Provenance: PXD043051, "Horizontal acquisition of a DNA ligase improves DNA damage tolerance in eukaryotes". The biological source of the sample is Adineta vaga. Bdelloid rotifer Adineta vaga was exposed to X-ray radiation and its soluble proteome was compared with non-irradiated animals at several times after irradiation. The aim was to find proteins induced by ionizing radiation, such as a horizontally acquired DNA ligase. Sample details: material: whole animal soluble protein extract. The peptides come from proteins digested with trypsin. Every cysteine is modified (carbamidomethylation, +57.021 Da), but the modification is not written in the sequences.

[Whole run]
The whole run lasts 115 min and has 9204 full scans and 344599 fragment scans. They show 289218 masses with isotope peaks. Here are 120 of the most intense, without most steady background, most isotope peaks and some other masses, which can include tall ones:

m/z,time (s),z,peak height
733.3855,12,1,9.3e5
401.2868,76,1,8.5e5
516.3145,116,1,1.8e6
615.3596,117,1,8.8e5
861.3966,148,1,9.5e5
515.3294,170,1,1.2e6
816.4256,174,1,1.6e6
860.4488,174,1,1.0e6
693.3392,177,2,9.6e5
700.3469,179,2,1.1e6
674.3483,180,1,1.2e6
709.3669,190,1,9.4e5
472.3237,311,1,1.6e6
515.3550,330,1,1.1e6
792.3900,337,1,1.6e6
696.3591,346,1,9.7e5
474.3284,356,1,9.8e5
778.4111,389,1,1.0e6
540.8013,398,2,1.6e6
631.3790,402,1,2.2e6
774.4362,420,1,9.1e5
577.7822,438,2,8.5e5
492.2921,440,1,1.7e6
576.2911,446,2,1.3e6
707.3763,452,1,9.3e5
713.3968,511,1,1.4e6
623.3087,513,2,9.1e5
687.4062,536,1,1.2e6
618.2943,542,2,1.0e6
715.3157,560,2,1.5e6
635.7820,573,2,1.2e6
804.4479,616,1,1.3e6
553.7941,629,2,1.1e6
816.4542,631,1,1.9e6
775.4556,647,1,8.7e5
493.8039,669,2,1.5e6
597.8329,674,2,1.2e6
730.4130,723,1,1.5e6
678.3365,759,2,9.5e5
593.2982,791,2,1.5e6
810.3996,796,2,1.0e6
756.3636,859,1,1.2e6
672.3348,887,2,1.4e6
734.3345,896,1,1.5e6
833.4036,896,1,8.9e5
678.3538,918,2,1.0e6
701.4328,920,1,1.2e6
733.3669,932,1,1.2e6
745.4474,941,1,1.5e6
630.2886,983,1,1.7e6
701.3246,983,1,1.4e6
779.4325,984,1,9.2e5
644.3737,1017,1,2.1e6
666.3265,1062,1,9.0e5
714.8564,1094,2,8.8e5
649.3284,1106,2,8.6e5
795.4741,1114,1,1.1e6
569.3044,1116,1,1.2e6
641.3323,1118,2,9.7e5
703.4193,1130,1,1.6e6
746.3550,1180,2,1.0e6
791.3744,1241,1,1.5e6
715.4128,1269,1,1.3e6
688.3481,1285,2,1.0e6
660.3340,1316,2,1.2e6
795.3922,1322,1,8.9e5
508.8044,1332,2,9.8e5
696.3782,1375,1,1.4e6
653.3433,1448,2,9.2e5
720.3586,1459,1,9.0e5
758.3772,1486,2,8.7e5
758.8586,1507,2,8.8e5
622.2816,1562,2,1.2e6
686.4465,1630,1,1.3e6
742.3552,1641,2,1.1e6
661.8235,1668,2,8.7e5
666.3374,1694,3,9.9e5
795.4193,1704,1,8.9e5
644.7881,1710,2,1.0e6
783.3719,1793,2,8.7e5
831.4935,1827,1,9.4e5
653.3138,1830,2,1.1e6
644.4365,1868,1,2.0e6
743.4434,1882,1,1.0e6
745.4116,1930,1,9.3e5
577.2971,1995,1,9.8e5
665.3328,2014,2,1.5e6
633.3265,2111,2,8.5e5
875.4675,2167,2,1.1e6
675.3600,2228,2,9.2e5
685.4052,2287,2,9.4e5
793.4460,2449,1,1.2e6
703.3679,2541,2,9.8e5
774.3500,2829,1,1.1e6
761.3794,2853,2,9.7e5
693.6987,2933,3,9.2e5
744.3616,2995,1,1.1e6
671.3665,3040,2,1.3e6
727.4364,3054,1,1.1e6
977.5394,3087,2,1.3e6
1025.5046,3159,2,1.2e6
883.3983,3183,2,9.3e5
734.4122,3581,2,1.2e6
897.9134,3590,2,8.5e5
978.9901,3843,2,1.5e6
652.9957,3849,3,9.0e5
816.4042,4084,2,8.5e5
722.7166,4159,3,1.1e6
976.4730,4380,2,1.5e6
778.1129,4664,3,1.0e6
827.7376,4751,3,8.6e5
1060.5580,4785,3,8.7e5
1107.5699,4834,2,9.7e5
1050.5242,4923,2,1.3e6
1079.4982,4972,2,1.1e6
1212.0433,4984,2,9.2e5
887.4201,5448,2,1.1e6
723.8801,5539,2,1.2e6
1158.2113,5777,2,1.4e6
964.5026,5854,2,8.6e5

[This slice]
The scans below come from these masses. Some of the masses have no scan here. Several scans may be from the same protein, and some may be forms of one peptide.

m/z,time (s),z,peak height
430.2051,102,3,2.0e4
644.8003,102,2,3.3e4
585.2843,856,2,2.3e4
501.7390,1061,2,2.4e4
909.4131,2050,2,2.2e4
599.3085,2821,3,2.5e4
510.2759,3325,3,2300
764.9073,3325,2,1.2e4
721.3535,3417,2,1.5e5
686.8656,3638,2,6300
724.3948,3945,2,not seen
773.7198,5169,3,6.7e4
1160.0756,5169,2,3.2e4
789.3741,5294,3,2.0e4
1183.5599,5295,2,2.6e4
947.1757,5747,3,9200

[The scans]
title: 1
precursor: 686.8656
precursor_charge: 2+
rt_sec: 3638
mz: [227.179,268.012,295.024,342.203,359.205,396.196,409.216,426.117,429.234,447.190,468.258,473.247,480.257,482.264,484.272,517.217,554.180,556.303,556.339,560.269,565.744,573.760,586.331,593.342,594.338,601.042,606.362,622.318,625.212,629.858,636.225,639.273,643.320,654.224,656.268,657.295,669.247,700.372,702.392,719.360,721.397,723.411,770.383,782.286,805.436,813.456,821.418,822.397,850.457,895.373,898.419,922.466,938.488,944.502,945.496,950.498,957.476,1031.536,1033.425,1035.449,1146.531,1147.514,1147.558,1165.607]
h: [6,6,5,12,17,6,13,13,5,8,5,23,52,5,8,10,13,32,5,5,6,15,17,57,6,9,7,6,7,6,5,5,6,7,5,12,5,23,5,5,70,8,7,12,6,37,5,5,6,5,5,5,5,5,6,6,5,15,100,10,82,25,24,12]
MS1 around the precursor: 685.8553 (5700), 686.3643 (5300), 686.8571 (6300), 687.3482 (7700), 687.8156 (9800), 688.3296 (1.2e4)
Matched peaks: 359.205 y_3; 473.247 y_4; 586.331 y_5; 700.372 y_6; 813.456 y_7; 944.502 y_8; 1031.536 y_9; 227.179 b_2; 342.203 b_3; 429.234 b_4; 560.269 b_5; 770.383 b_7-NH3
Top hit: LIDSMLNINPSR
Match confidence: high
Source protein: calcium/calmodulin-dependent protein kinase (EDS130_LOCUS22156, A0A814S9Q5, Adineta ricciae)

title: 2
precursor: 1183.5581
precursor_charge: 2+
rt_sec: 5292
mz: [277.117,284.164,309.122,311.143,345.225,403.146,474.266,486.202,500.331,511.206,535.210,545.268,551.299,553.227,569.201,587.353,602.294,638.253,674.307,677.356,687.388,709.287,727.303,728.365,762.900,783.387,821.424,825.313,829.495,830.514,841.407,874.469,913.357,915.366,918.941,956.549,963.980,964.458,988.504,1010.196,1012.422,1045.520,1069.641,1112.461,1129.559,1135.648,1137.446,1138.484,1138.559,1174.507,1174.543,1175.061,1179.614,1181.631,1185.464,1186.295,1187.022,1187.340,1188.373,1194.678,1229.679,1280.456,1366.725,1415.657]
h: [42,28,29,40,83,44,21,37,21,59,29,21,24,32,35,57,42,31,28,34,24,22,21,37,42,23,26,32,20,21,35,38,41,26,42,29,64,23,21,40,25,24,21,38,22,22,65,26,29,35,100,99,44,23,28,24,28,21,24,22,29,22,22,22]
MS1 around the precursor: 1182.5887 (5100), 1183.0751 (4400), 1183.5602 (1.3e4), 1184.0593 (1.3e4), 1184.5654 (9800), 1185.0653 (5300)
Matched peaks: 345.225 y_3; 474.266 y_4; 587.353 y_5; 956.549 y_8; 1069.641 y_9; 1229.679 y_10; 1366.725 y_11; 762.900 y_13²⁺; 963.980 y_17²⁺; 1045.520 y_18²⁺; 277.117 b_2; 727.303 b_6; 913.357 b_8; 1137.446 b_10; 638.253 b_5-H2O; 709.287 b_6-H2O; 1174.543 prec-H2O²⁺; 1175.061 prec-NH3²⁺; 403.146 int(SEAD)
Top hit: EFYSEADASHCIQQILEAVR
Match confidence: high
Source protein: calcium/calmodulin-dependent protein kinase (EDS130_LOCUS22156, A0A814S9Q5, Adineta ricciae)

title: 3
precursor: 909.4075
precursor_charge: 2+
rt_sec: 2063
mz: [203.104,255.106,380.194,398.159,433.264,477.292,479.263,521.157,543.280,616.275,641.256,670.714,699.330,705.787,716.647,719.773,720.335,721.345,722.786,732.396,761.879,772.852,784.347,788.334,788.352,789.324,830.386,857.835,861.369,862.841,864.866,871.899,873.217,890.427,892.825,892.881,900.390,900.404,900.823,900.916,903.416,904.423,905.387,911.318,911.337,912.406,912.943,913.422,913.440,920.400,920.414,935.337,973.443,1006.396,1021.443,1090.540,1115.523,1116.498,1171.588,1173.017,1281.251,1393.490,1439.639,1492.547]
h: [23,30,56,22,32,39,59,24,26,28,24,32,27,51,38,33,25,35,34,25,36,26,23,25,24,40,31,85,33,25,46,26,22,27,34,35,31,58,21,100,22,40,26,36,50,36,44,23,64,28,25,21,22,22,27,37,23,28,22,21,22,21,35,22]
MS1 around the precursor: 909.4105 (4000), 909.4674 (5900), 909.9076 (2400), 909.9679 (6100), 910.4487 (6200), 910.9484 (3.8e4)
Matched peaks: no ion series assigned
Top hit: not identified

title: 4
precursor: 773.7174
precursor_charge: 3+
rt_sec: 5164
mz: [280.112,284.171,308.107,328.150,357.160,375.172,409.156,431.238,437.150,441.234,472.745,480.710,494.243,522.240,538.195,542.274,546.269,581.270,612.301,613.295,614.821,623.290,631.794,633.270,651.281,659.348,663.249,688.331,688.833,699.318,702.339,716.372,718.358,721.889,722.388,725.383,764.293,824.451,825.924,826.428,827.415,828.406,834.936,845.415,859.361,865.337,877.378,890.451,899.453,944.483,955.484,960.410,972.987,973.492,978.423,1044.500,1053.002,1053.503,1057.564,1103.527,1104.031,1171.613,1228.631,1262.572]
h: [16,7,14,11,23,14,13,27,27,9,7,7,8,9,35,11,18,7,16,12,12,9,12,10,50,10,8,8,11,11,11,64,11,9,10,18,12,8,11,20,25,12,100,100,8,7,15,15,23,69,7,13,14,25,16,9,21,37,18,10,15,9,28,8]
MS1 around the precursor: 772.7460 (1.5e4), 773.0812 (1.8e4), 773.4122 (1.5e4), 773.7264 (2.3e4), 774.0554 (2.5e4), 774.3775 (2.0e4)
Matched peaks: 284.171 y_2; 431.238 y_3; 546.269 y_4; 659.348 y_5; 716.372 y_6; 845.415 y_7; 944.483 y_8; 472.745 y_8²⁺; 1057.564 y_9; 1171.613 y_10; 1228.631 y_11; 614.821 y_11²⁺; 721.889 y_13²⁺; 834.936 y_15²⁺; 899.453 y_16²⁺; 972.987 y_17²⁺; 1053.002 y_18²⁺; 702.339 y_18³⁺; 1103.527 y_19²⁺; 375.172 b_3; 522.240 b_4; 651.281 b_5; 877.378 b_7; 978.423 b_8; 1262.572 b_11; 825.924 y_15-H2O²⁺; 826.428 y_15-NH3²⁺; 890.451 y_16-H2O²⁺; 1044.500 y_18-NH3²⁺; 357.160 b_3-H2O; 633.270 b_5-H2O; 859.361 b_7-H2O; 960.410 b_8-H2O; 494.243 a_4; 623.290 a_5; 280.112 int(CF-CO); 308.107 int(CF); 328.150 int(PET); 409.156 int(TCF); 437.150 int(CFE); 441.234 int(PETI); 538.195 int(TCFE); 612.301 int(PETIGN); 722.388 y_13²⁺+i; 973.492 y_17²⁺+i; 1053.503 y_18²⁺+i; 1104.031 y_19²⁺+i
Top hit: ITCFEPETIGNLVEGLDFHK
Match confidence: high
Source protein: calcium/calmodulin-dependent protein kinase (EDS130_LOCUS22156, A0A814S9Q5, Adineta ricciae)

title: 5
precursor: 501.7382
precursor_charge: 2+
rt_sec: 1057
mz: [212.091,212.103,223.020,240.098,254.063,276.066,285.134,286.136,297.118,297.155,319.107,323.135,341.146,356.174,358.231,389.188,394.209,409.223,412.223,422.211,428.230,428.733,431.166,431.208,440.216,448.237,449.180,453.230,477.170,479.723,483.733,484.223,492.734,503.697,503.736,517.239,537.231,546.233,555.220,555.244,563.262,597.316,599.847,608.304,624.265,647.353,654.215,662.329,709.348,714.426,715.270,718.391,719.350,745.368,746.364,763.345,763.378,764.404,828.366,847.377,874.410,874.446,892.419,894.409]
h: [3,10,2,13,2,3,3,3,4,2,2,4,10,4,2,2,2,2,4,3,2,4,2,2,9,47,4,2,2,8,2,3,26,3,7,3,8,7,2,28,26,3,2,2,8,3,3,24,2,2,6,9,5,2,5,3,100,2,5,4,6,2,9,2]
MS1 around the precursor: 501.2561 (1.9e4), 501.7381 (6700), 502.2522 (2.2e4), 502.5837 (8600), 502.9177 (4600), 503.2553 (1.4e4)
Matched peaks: 448.237 y_3; 563.262 y_4; 662.329 y_5; 763.378 y_6; 874.410 y_7; 240.098 b_2; 341.146 b_3; 440.216 b_4; 555.244 b_5; 715.270 b_6; 828.366 b_7; 431.208 y_3-NH3; 546.233 y_4-NH3; 745.368 y_6-H2O; 323.135 b_3-H2O; 537.231 b_5-H2O; 212.103 a_2; 492.734 prec-H2O²⁺; 276.066 int(DC)
Top hit: QE[Dehydrated]TVDCLR
Match confidence: medium
Source protein: calcium/calmodulin-dependent protein kinase (EDS130_LOCUS22156, A0A814S9Q5, Adineta ricciae), if the peptide is right

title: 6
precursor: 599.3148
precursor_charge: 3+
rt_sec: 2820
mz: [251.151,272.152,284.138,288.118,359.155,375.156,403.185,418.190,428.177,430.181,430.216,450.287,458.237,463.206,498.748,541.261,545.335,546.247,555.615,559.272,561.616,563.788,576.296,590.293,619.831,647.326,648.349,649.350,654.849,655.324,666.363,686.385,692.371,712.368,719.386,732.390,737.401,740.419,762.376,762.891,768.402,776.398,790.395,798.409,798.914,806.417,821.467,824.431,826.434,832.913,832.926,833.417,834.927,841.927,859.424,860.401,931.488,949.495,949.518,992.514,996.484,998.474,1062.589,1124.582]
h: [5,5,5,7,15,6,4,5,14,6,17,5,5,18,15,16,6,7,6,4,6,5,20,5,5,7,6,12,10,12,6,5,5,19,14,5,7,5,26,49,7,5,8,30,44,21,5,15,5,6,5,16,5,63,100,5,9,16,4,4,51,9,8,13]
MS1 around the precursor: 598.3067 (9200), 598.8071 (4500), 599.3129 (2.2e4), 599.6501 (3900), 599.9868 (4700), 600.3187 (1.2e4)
Matched peaks: 463.206 y_3; 576.296 y_4; 762.376 y_5; 859.424 y_6; 430.216 y_6²⁺; 996.484 y_7; 498.748 y_7²⁺; 1124.582 y_8; 654.849 y_10²⁺; 712.368 y_11²⁺; 762.891 y_12²⁺; 798.409 y_13²⁺; 841.927 y_14²⁺; 561.616 y_14³⁺; 559.272 b_6; 832.926 y_14-H2O²⁺; 833.417 y_14-NH3²⁺; 541.261 b_6-H2O; 284.138 int(PW); 288.118 int(ATD); 359.155 int(ATDA); 798.914 y_13²⁺+i
Top hit: ISATDALKHPWICQR
Match confidence: high
Source protein: calcium/calmodulin-dependent protein kinase (EDS130_LOCUS22156, A0A814S9Q5, Adineta ricciae)

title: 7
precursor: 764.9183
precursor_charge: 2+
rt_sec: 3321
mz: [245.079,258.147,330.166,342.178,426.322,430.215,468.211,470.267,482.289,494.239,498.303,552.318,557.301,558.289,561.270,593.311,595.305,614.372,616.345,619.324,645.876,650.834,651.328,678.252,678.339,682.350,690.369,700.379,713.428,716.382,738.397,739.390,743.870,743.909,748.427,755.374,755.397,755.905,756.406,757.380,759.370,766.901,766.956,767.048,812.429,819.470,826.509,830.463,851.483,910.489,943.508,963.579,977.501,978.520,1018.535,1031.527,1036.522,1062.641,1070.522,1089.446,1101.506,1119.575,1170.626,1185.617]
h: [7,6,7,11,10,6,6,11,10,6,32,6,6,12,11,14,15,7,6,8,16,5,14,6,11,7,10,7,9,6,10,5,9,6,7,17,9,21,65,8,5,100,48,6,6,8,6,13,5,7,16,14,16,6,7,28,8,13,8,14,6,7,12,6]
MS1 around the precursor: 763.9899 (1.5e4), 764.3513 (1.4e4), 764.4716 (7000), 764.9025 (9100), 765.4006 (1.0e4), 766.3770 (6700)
Compared with scan 1, the neutral mass is about 156.11 Da heavier. Recurring here: that scan's y_6 and y_9. Shifted by that mass: scan 1's b_3 to 498.303 (b_4 here), b_5 to 716.382 (b_6 here).
Matched peaks: 700.379 y_6; 1031.527 y_9; 498.303 b_4; 716.382 b_6; 943.508 b_8; 1170.626 b_10; 342.178 y_3-NH3; 682.350 y_6-H2O; 812.429 b_7-NH3; 755.905 prec-H2O²⁺; 756.406 prec-NH3²⁺
Top hit: RLIDSMLNINPSR
Match confidence: fairly high
Source protein: calcium/calmodulin-dependent protein kinase (EDS130_LOCUS22156, A0A814S9Q5, Adineta ricciae)

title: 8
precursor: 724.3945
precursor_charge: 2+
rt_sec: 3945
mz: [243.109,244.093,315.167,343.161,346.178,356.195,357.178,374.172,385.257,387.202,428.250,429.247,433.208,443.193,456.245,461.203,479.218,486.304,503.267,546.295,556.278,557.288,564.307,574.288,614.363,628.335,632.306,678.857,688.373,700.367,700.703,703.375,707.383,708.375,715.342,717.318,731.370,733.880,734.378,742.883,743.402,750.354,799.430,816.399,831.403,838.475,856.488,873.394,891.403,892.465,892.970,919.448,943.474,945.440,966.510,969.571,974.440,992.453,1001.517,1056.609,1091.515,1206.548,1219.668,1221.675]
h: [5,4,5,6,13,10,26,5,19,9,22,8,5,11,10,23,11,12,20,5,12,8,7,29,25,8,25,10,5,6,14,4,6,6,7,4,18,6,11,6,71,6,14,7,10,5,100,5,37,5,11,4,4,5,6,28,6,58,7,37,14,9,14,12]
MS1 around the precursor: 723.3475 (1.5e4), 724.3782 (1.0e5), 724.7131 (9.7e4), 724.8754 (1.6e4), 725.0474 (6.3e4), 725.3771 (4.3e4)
Matched peaks: no ion series assigned
Top hit: no confident match

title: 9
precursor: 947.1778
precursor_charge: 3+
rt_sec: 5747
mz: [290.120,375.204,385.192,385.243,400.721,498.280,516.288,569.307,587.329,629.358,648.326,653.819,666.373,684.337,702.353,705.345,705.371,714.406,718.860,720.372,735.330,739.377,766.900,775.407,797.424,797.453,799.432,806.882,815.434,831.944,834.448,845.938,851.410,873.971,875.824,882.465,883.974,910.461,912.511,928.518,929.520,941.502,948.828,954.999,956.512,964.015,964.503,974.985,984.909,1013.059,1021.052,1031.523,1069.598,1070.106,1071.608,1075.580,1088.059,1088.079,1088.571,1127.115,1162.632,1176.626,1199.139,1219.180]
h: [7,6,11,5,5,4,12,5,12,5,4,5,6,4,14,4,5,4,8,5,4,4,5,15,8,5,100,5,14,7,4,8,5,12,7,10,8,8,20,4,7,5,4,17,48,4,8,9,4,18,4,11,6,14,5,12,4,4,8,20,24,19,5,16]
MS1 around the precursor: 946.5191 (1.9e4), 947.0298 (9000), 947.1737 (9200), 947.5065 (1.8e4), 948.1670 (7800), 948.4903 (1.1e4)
Matched peaks: 629.358 y_11²⁺; 956.512 y_17²⁺; 1013.059 y_18²⁺; 1069.598 y_19²⁺; 1127.115 y_20²⁺; 1219.180 y_22²⁺; 290.120 b_3; 516.288 b_5; 587.329 b_6; 702.353 b_7; 815.434 b_8; 928.518 b_9; 1162.632 b_22²⁺; 400.721 y_7-NH3²⁺; 385.192 b_4-H2O; 498.280 b_5-H2O; 569.307 b_6-H2O; 684.337 b_7-H2O; 797.424 b_8-H2O; 941.502 prec-NH3³⁺; 385.243 int(SILA); 1070.106 y_19²⁺+i
Top hit: AMSILADILPIMAQNQGVRPGFVELR
Match confidence: fairly high
Source protein: K Homology domain-containing protein (OKA104_LOCUS9354, A0A814CN28, Adineta steineri)

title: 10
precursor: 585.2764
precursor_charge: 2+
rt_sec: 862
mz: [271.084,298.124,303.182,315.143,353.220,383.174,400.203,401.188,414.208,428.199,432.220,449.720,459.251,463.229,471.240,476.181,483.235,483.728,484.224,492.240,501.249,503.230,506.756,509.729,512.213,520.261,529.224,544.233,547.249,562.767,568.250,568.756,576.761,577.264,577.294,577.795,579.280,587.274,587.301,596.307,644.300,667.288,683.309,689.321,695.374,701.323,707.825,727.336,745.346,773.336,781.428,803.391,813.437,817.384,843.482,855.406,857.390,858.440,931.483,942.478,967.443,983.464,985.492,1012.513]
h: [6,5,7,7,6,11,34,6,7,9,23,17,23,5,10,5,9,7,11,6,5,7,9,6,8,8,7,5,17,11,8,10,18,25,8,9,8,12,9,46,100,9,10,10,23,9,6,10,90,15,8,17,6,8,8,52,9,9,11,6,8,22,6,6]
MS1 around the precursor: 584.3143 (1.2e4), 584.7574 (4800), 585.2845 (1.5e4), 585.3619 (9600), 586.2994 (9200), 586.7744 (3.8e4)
Matched peaks: 459.251 y_3; 596.307 y_4; 695.374 y_5; 855.406 y_6; 428.199 y_6²⁺; 983.464 y_7; 492.240 y_7²⁺; 315.143 b_2; 579.280 y_4-NH3; 483.728 y_7-NH3²⁺; 298.124 b_2-NH3; 576.761 prec-NH3²⁺; 544.233 int(CVHF); 577.264 prec-NH3²⁺+i
Top hit: WQCVHFHR
Match confidence: high
Source protein: calcium/calmodulin-dependent protein kinase (EDS130_LOCUS22156, A0A814S9Q5, Adineta ricciae)

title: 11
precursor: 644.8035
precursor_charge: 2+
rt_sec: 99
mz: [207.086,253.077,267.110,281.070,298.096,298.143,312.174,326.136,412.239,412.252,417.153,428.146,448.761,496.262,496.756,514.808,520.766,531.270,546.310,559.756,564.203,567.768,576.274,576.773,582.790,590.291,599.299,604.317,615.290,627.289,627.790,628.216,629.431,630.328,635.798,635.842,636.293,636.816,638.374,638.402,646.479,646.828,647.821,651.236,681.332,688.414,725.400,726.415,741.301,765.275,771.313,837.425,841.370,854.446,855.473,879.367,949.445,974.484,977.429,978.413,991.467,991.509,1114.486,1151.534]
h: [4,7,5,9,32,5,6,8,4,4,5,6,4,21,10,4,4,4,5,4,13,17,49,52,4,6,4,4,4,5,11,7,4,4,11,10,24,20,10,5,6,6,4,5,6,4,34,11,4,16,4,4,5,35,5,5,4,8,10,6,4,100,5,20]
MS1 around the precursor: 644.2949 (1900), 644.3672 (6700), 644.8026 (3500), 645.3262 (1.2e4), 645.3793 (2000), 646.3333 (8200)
Matched peaks: 312.174 y_2; 638.374 y_5; 725.400 y_6; 854.446 y_7; 991.509 y_8; 496.262 y_8²⁺; 1151.534 y_9; 576.274 y_9²⁺; 298.096 b_2; 564.203 b_4; 651.236 b_5; 765.275 b_6; 977.429 b_8; 1114.486 b_9; 837.425 y_7-NH3; 974.484 y_8-NH3; 567.768 y_9-NH3²⁺; 417.153 b_3-H2O; 635.798 prec-H2O²⁺; 636.293 prec-NH3²⁺; 267.110 int(HE); 576.773 y_9²⁺+i
Top hit: HCHESNIVHR
Match confidence: high
Source protein: calcium/calmodulin-dependent protein kinase (EDS130_LOCUS22156, A0A814S9Q5, Adineta ricciae)

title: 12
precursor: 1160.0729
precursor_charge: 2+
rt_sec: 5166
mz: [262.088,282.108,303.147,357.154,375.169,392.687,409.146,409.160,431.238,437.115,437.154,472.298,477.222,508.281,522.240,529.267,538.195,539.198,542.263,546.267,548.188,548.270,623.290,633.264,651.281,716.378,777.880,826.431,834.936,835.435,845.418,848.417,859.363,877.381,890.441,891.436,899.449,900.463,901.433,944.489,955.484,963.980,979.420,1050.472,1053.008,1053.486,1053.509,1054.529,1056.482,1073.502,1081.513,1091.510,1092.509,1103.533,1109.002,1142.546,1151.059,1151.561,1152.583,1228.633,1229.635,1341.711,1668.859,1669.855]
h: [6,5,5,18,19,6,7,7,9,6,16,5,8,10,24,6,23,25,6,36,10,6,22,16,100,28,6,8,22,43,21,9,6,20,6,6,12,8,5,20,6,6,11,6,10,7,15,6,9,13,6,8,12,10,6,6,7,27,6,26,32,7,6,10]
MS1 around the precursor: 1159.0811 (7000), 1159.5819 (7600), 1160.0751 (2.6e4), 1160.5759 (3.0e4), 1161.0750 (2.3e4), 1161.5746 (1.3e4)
The same neutral mass as scan 4, in a different charge state and at about the same time. Shared peaks include that scan's y_6, y_7, y_8, y_11, y_15²⁺, y_16²⁺, y_18²⁺ and y_19²⁺.
Matched peaks: 431.238 y_3; 546.267 y_4; 716.378 y_6; 845.418 y_7; 944.489 y_8; 1228.633 y_11; 1341.711 y_12; 1668.859 y_15; 834.936 y_15²⁺; 899.449 y_16²⁺; 1053.008 y_18²⁺; 1103.533 y_19²⁺; 375.169 b_3; 522.240 b_4; 651.281 b_5; 877.381 b_7; 1091.510 b_9; 777.880 y_14-NH3²⁺; 826.431 y_15-NH3²⁺; 890.441 y_16-H2O²⁺; 963.980 y_17-H2O²⁺; 357.154 b_3-H2O; 633.264 b_5-H2O; 859.363 b_7-H2O; 1073.502 b_9-H2O; 623.290 a_5; 1151.059 prec-H2O²⁺; 1151.561 prec-NH3²⁺; 262.088 int(TC); 538.195 int(TCFE); 835.435 y_15²⁺+i; 1053.509 y_18²⁺+i; 1229.635 y_11+i; 1669.855 y_15+i
Top hit: ITCFEPETIGNLVEGLDFHK
Match confidence: high
Source protein: calcium/calmodulin-dependent protein kinase (EDS130_LOCUS22156, A0A814S9Q5, Adineta ricciae)

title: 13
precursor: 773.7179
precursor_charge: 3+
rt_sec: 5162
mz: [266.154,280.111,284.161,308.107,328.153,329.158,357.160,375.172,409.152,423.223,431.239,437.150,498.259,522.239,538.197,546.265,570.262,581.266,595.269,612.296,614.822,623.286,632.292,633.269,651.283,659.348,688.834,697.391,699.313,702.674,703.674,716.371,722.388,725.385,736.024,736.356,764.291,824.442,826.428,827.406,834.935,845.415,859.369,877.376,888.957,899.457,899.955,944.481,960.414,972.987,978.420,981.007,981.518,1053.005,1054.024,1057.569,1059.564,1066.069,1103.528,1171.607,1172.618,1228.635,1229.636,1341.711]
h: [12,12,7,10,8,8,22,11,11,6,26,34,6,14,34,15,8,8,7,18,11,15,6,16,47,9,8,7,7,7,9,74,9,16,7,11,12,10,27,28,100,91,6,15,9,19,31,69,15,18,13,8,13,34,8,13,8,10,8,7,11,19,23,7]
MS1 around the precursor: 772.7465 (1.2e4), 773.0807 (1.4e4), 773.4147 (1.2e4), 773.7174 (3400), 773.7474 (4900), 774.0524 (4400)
Same neutral mass as scan 12, at another charge and at about the same time. The peaks in common include scan 12's y_7, y_8, y_11, y_12, y_15²⁺, y_16²⁺, y_18²⁺ and y_19²⁺.
Matched peaks: 431.239 y_3; 546.265 y_4; 659.348 y_5; 716.371 y_6; 845.415 y_7; 944.481 y_8; 1057.569 y_9; 1171.607 y_10; 1228.635 y_11; 614.822 y_11²⁺; 1341.711 y_12; 834.935 y_15²⁺; 899.457 y_16²⁺; 972.987 y_17²⁺; 1053.005 y_18²⁺; 1103.528 y_19²⁺; 736.024 y_19³⁺; 375.172 b_3; 522.239 b_4; 651.283 b_5; 877.376 b_7; 978.420 b_8; 827.406 y_7-H2O; 826.428 y_15-NH3²⁺; 357.160 b_3-H2O; 633.269 b_5-H2O; 859.369 b_7-H2O; 960.414 b_8-H2O; 623.286 a_5; 280.111 int(CF-CO); 308.107 int(CF); 328.153 int(PET); 409.152 int(TCF); 437.150 int(CFE); 498.259 int(PETIG); 538.197 int(TCFE); 612.296 int(PETIGN); 736.356 y_19³⁺+i; 899.955 y_16²⁺+i; 1229.636 y_11+i
Top hit: ITCFEPETIGNLVEGLDFHK
Match confidence: high
Source protein: calcium/calmodulin-dependent protein kinase (EDS130_LOCUS22156, A0A814S9Q5, Adineta ricciae)

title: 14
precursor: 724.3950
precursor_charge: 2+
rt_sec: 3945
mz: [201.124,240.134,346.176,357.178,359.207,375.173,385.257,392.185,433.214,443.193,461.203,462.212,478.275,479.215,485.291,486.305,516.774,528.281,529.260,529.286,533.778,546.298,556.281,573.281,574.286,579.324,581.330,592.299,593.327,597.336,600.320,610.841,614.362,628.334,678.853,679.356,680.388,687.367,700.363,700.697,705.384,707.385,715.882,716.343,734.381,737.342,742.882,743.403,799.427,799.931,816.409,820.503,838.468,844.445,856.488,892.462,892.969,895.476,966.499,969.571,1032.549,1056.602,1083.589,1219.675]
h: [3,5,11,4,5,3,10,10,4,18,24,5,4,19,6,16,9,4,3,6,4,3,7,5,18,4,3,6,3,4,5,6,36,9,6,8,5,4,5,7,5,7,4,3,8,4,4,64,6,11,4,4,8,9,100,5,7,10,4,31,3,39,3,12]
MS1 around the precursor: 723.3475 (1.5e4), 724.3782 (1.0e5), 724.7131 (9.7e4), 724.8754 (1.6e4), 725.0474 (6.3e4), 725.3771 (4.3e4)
Matched peaks: no ion series assigned
Top hit: unidentified

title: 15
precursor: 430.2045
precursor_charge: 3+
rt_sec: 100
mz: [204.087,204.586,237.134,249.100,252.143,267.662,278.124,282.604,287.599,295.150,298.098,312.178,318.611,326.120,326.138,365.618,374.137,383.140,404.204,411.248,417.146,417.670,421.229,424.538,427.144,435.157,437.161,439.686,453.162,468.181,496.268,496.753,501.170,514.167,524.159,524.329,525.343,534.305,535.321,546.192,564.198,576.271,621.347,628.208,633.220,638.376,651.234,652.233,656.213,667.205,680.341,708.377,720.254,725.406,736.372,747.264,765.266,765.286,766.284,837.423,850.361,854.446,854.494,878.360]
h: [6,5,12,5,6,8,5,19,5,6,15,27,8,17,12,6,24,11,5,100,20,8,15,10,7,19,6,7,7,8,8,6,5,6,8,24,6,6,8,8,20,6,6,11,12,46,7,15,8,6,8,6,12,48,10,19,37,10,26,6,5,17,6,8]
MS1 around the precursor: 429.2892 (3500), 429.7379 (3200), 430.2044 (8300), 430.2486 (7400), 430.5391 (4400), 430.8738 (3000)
The same neutral mass as scan 11, at another charge and at about the same time. The peaks in common include scan 11's b_4, b_5, b_6, y_2, y_5, y_6, y_7 and y_9²⁺.
Matched peaks: 312.178 y_2; 411.248 y_3; 524.329 y_4; 638.376 y_5; 725.406 y_6; 854.446 y_7; 576.271 y_9²⁺; 298.098 b_2; 435.157 b_3; 564.198 b_4; 282.604 b_4²⁺; 651.234 b_5; 326.120 b_5²⁺; 765.266 b_6; 383.140 b_6²⁺; 878.360 b_7; 439.686 b_7²⁺; 295.150 y_2-NH3; 621.347 y_5-NH3; 708.377 y_6-NH3; 837.423 y_7-NH3; 417.146 b_3-H2O; 546.192 b_4-H2O; 633.220 b_5-H2O; 747.264 b_6-H2O; 374.137 b_6-H2O²⁺; 850.361 a_7; 237.134 int(VH); 468.181 int(HESN)
Top hit: HCHESNIVHR
Match confidence: high
Source protein: calcium/calmodulin-dependent protein kinase (EDS130_LOCUS22156, A0A814S9Q5, Adineta ricciae)

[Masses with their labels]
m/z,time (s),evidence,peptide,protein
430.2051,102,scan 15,HCHESNIVHR,calcium/calmodulin-dependent protein kinase (A0A814S9Q5)
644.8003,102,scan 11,HCHESNIVHR,calcium/calmodulin-dependent protein kinase (A0A814S9Q5)
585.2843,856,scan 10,WQCVHFHR,calcium/calmodulin-dependent protein kinase (A0A814S9Q5)
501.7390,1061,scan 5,QE[Dehydrated]TVDCLR (uncertain),"calcium/calmodulin-dependent protein kinase (A0A814S9Q5), if the peptide is right"
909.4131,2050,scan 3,no label,-
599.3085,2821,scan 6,ISATDALKHPWICQR,calcium/calmodulin-dependent protein kinase (A0A814S9Q5)
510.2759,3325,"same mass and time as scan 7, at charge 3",RLIDSMLNINPSR,calcium/calmodulin-dependent protein kinase (A0A814S9Q5)
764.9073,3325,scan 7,RLIDSMLNINPSR,calcium/calmodulin-dependent protein kinase (A0A814S9Q5)
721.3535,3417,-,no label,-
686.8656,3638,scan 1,LIDSMLNINPSR,calcium/calmodulin-dependent protein kinase (A0A814S9Q5)
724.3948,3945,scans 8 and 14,no label,-
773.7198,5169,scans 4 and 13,ITCFEPETIGNLVEGLDFHK,calcium/calmodulin-dependent protein kinase (A0A814S9Q5)
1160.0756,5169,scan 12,ITCFEPETIGNLVEGLDFHK,calcium/calmodulin-dependent protein kinase (A0A814S9Q5)
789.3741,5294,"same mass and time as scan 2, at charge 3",EFYSEADASHCIQQILEAVR,calcium/calmodulin-dependent protein kinase (A0A814S9Q5)
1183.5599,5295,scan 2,EFYSEADASHCIQQILEAVR,calcium/calmodulin-dependent protein kinase (A0A814S9Q5)
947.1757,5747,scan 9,AMSILADILPIMAQNQGVRPGFVELR,K Homology domain-containing protein (A0A814CN28)

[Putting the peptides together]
- Scans 1, 2, 4, 6, 7, 10, 11, 12, 13 and 15: 7 peptides of calcium/calmodulin-dependent protein kinase (EDS130_LOCUS22156, A0A814S9Q5, Adineta ricciae). These scans cover residues 116-145, 257-269, 271-285, 452-471 and 539-546 of its 564 residues. Scan 5 may belong here too.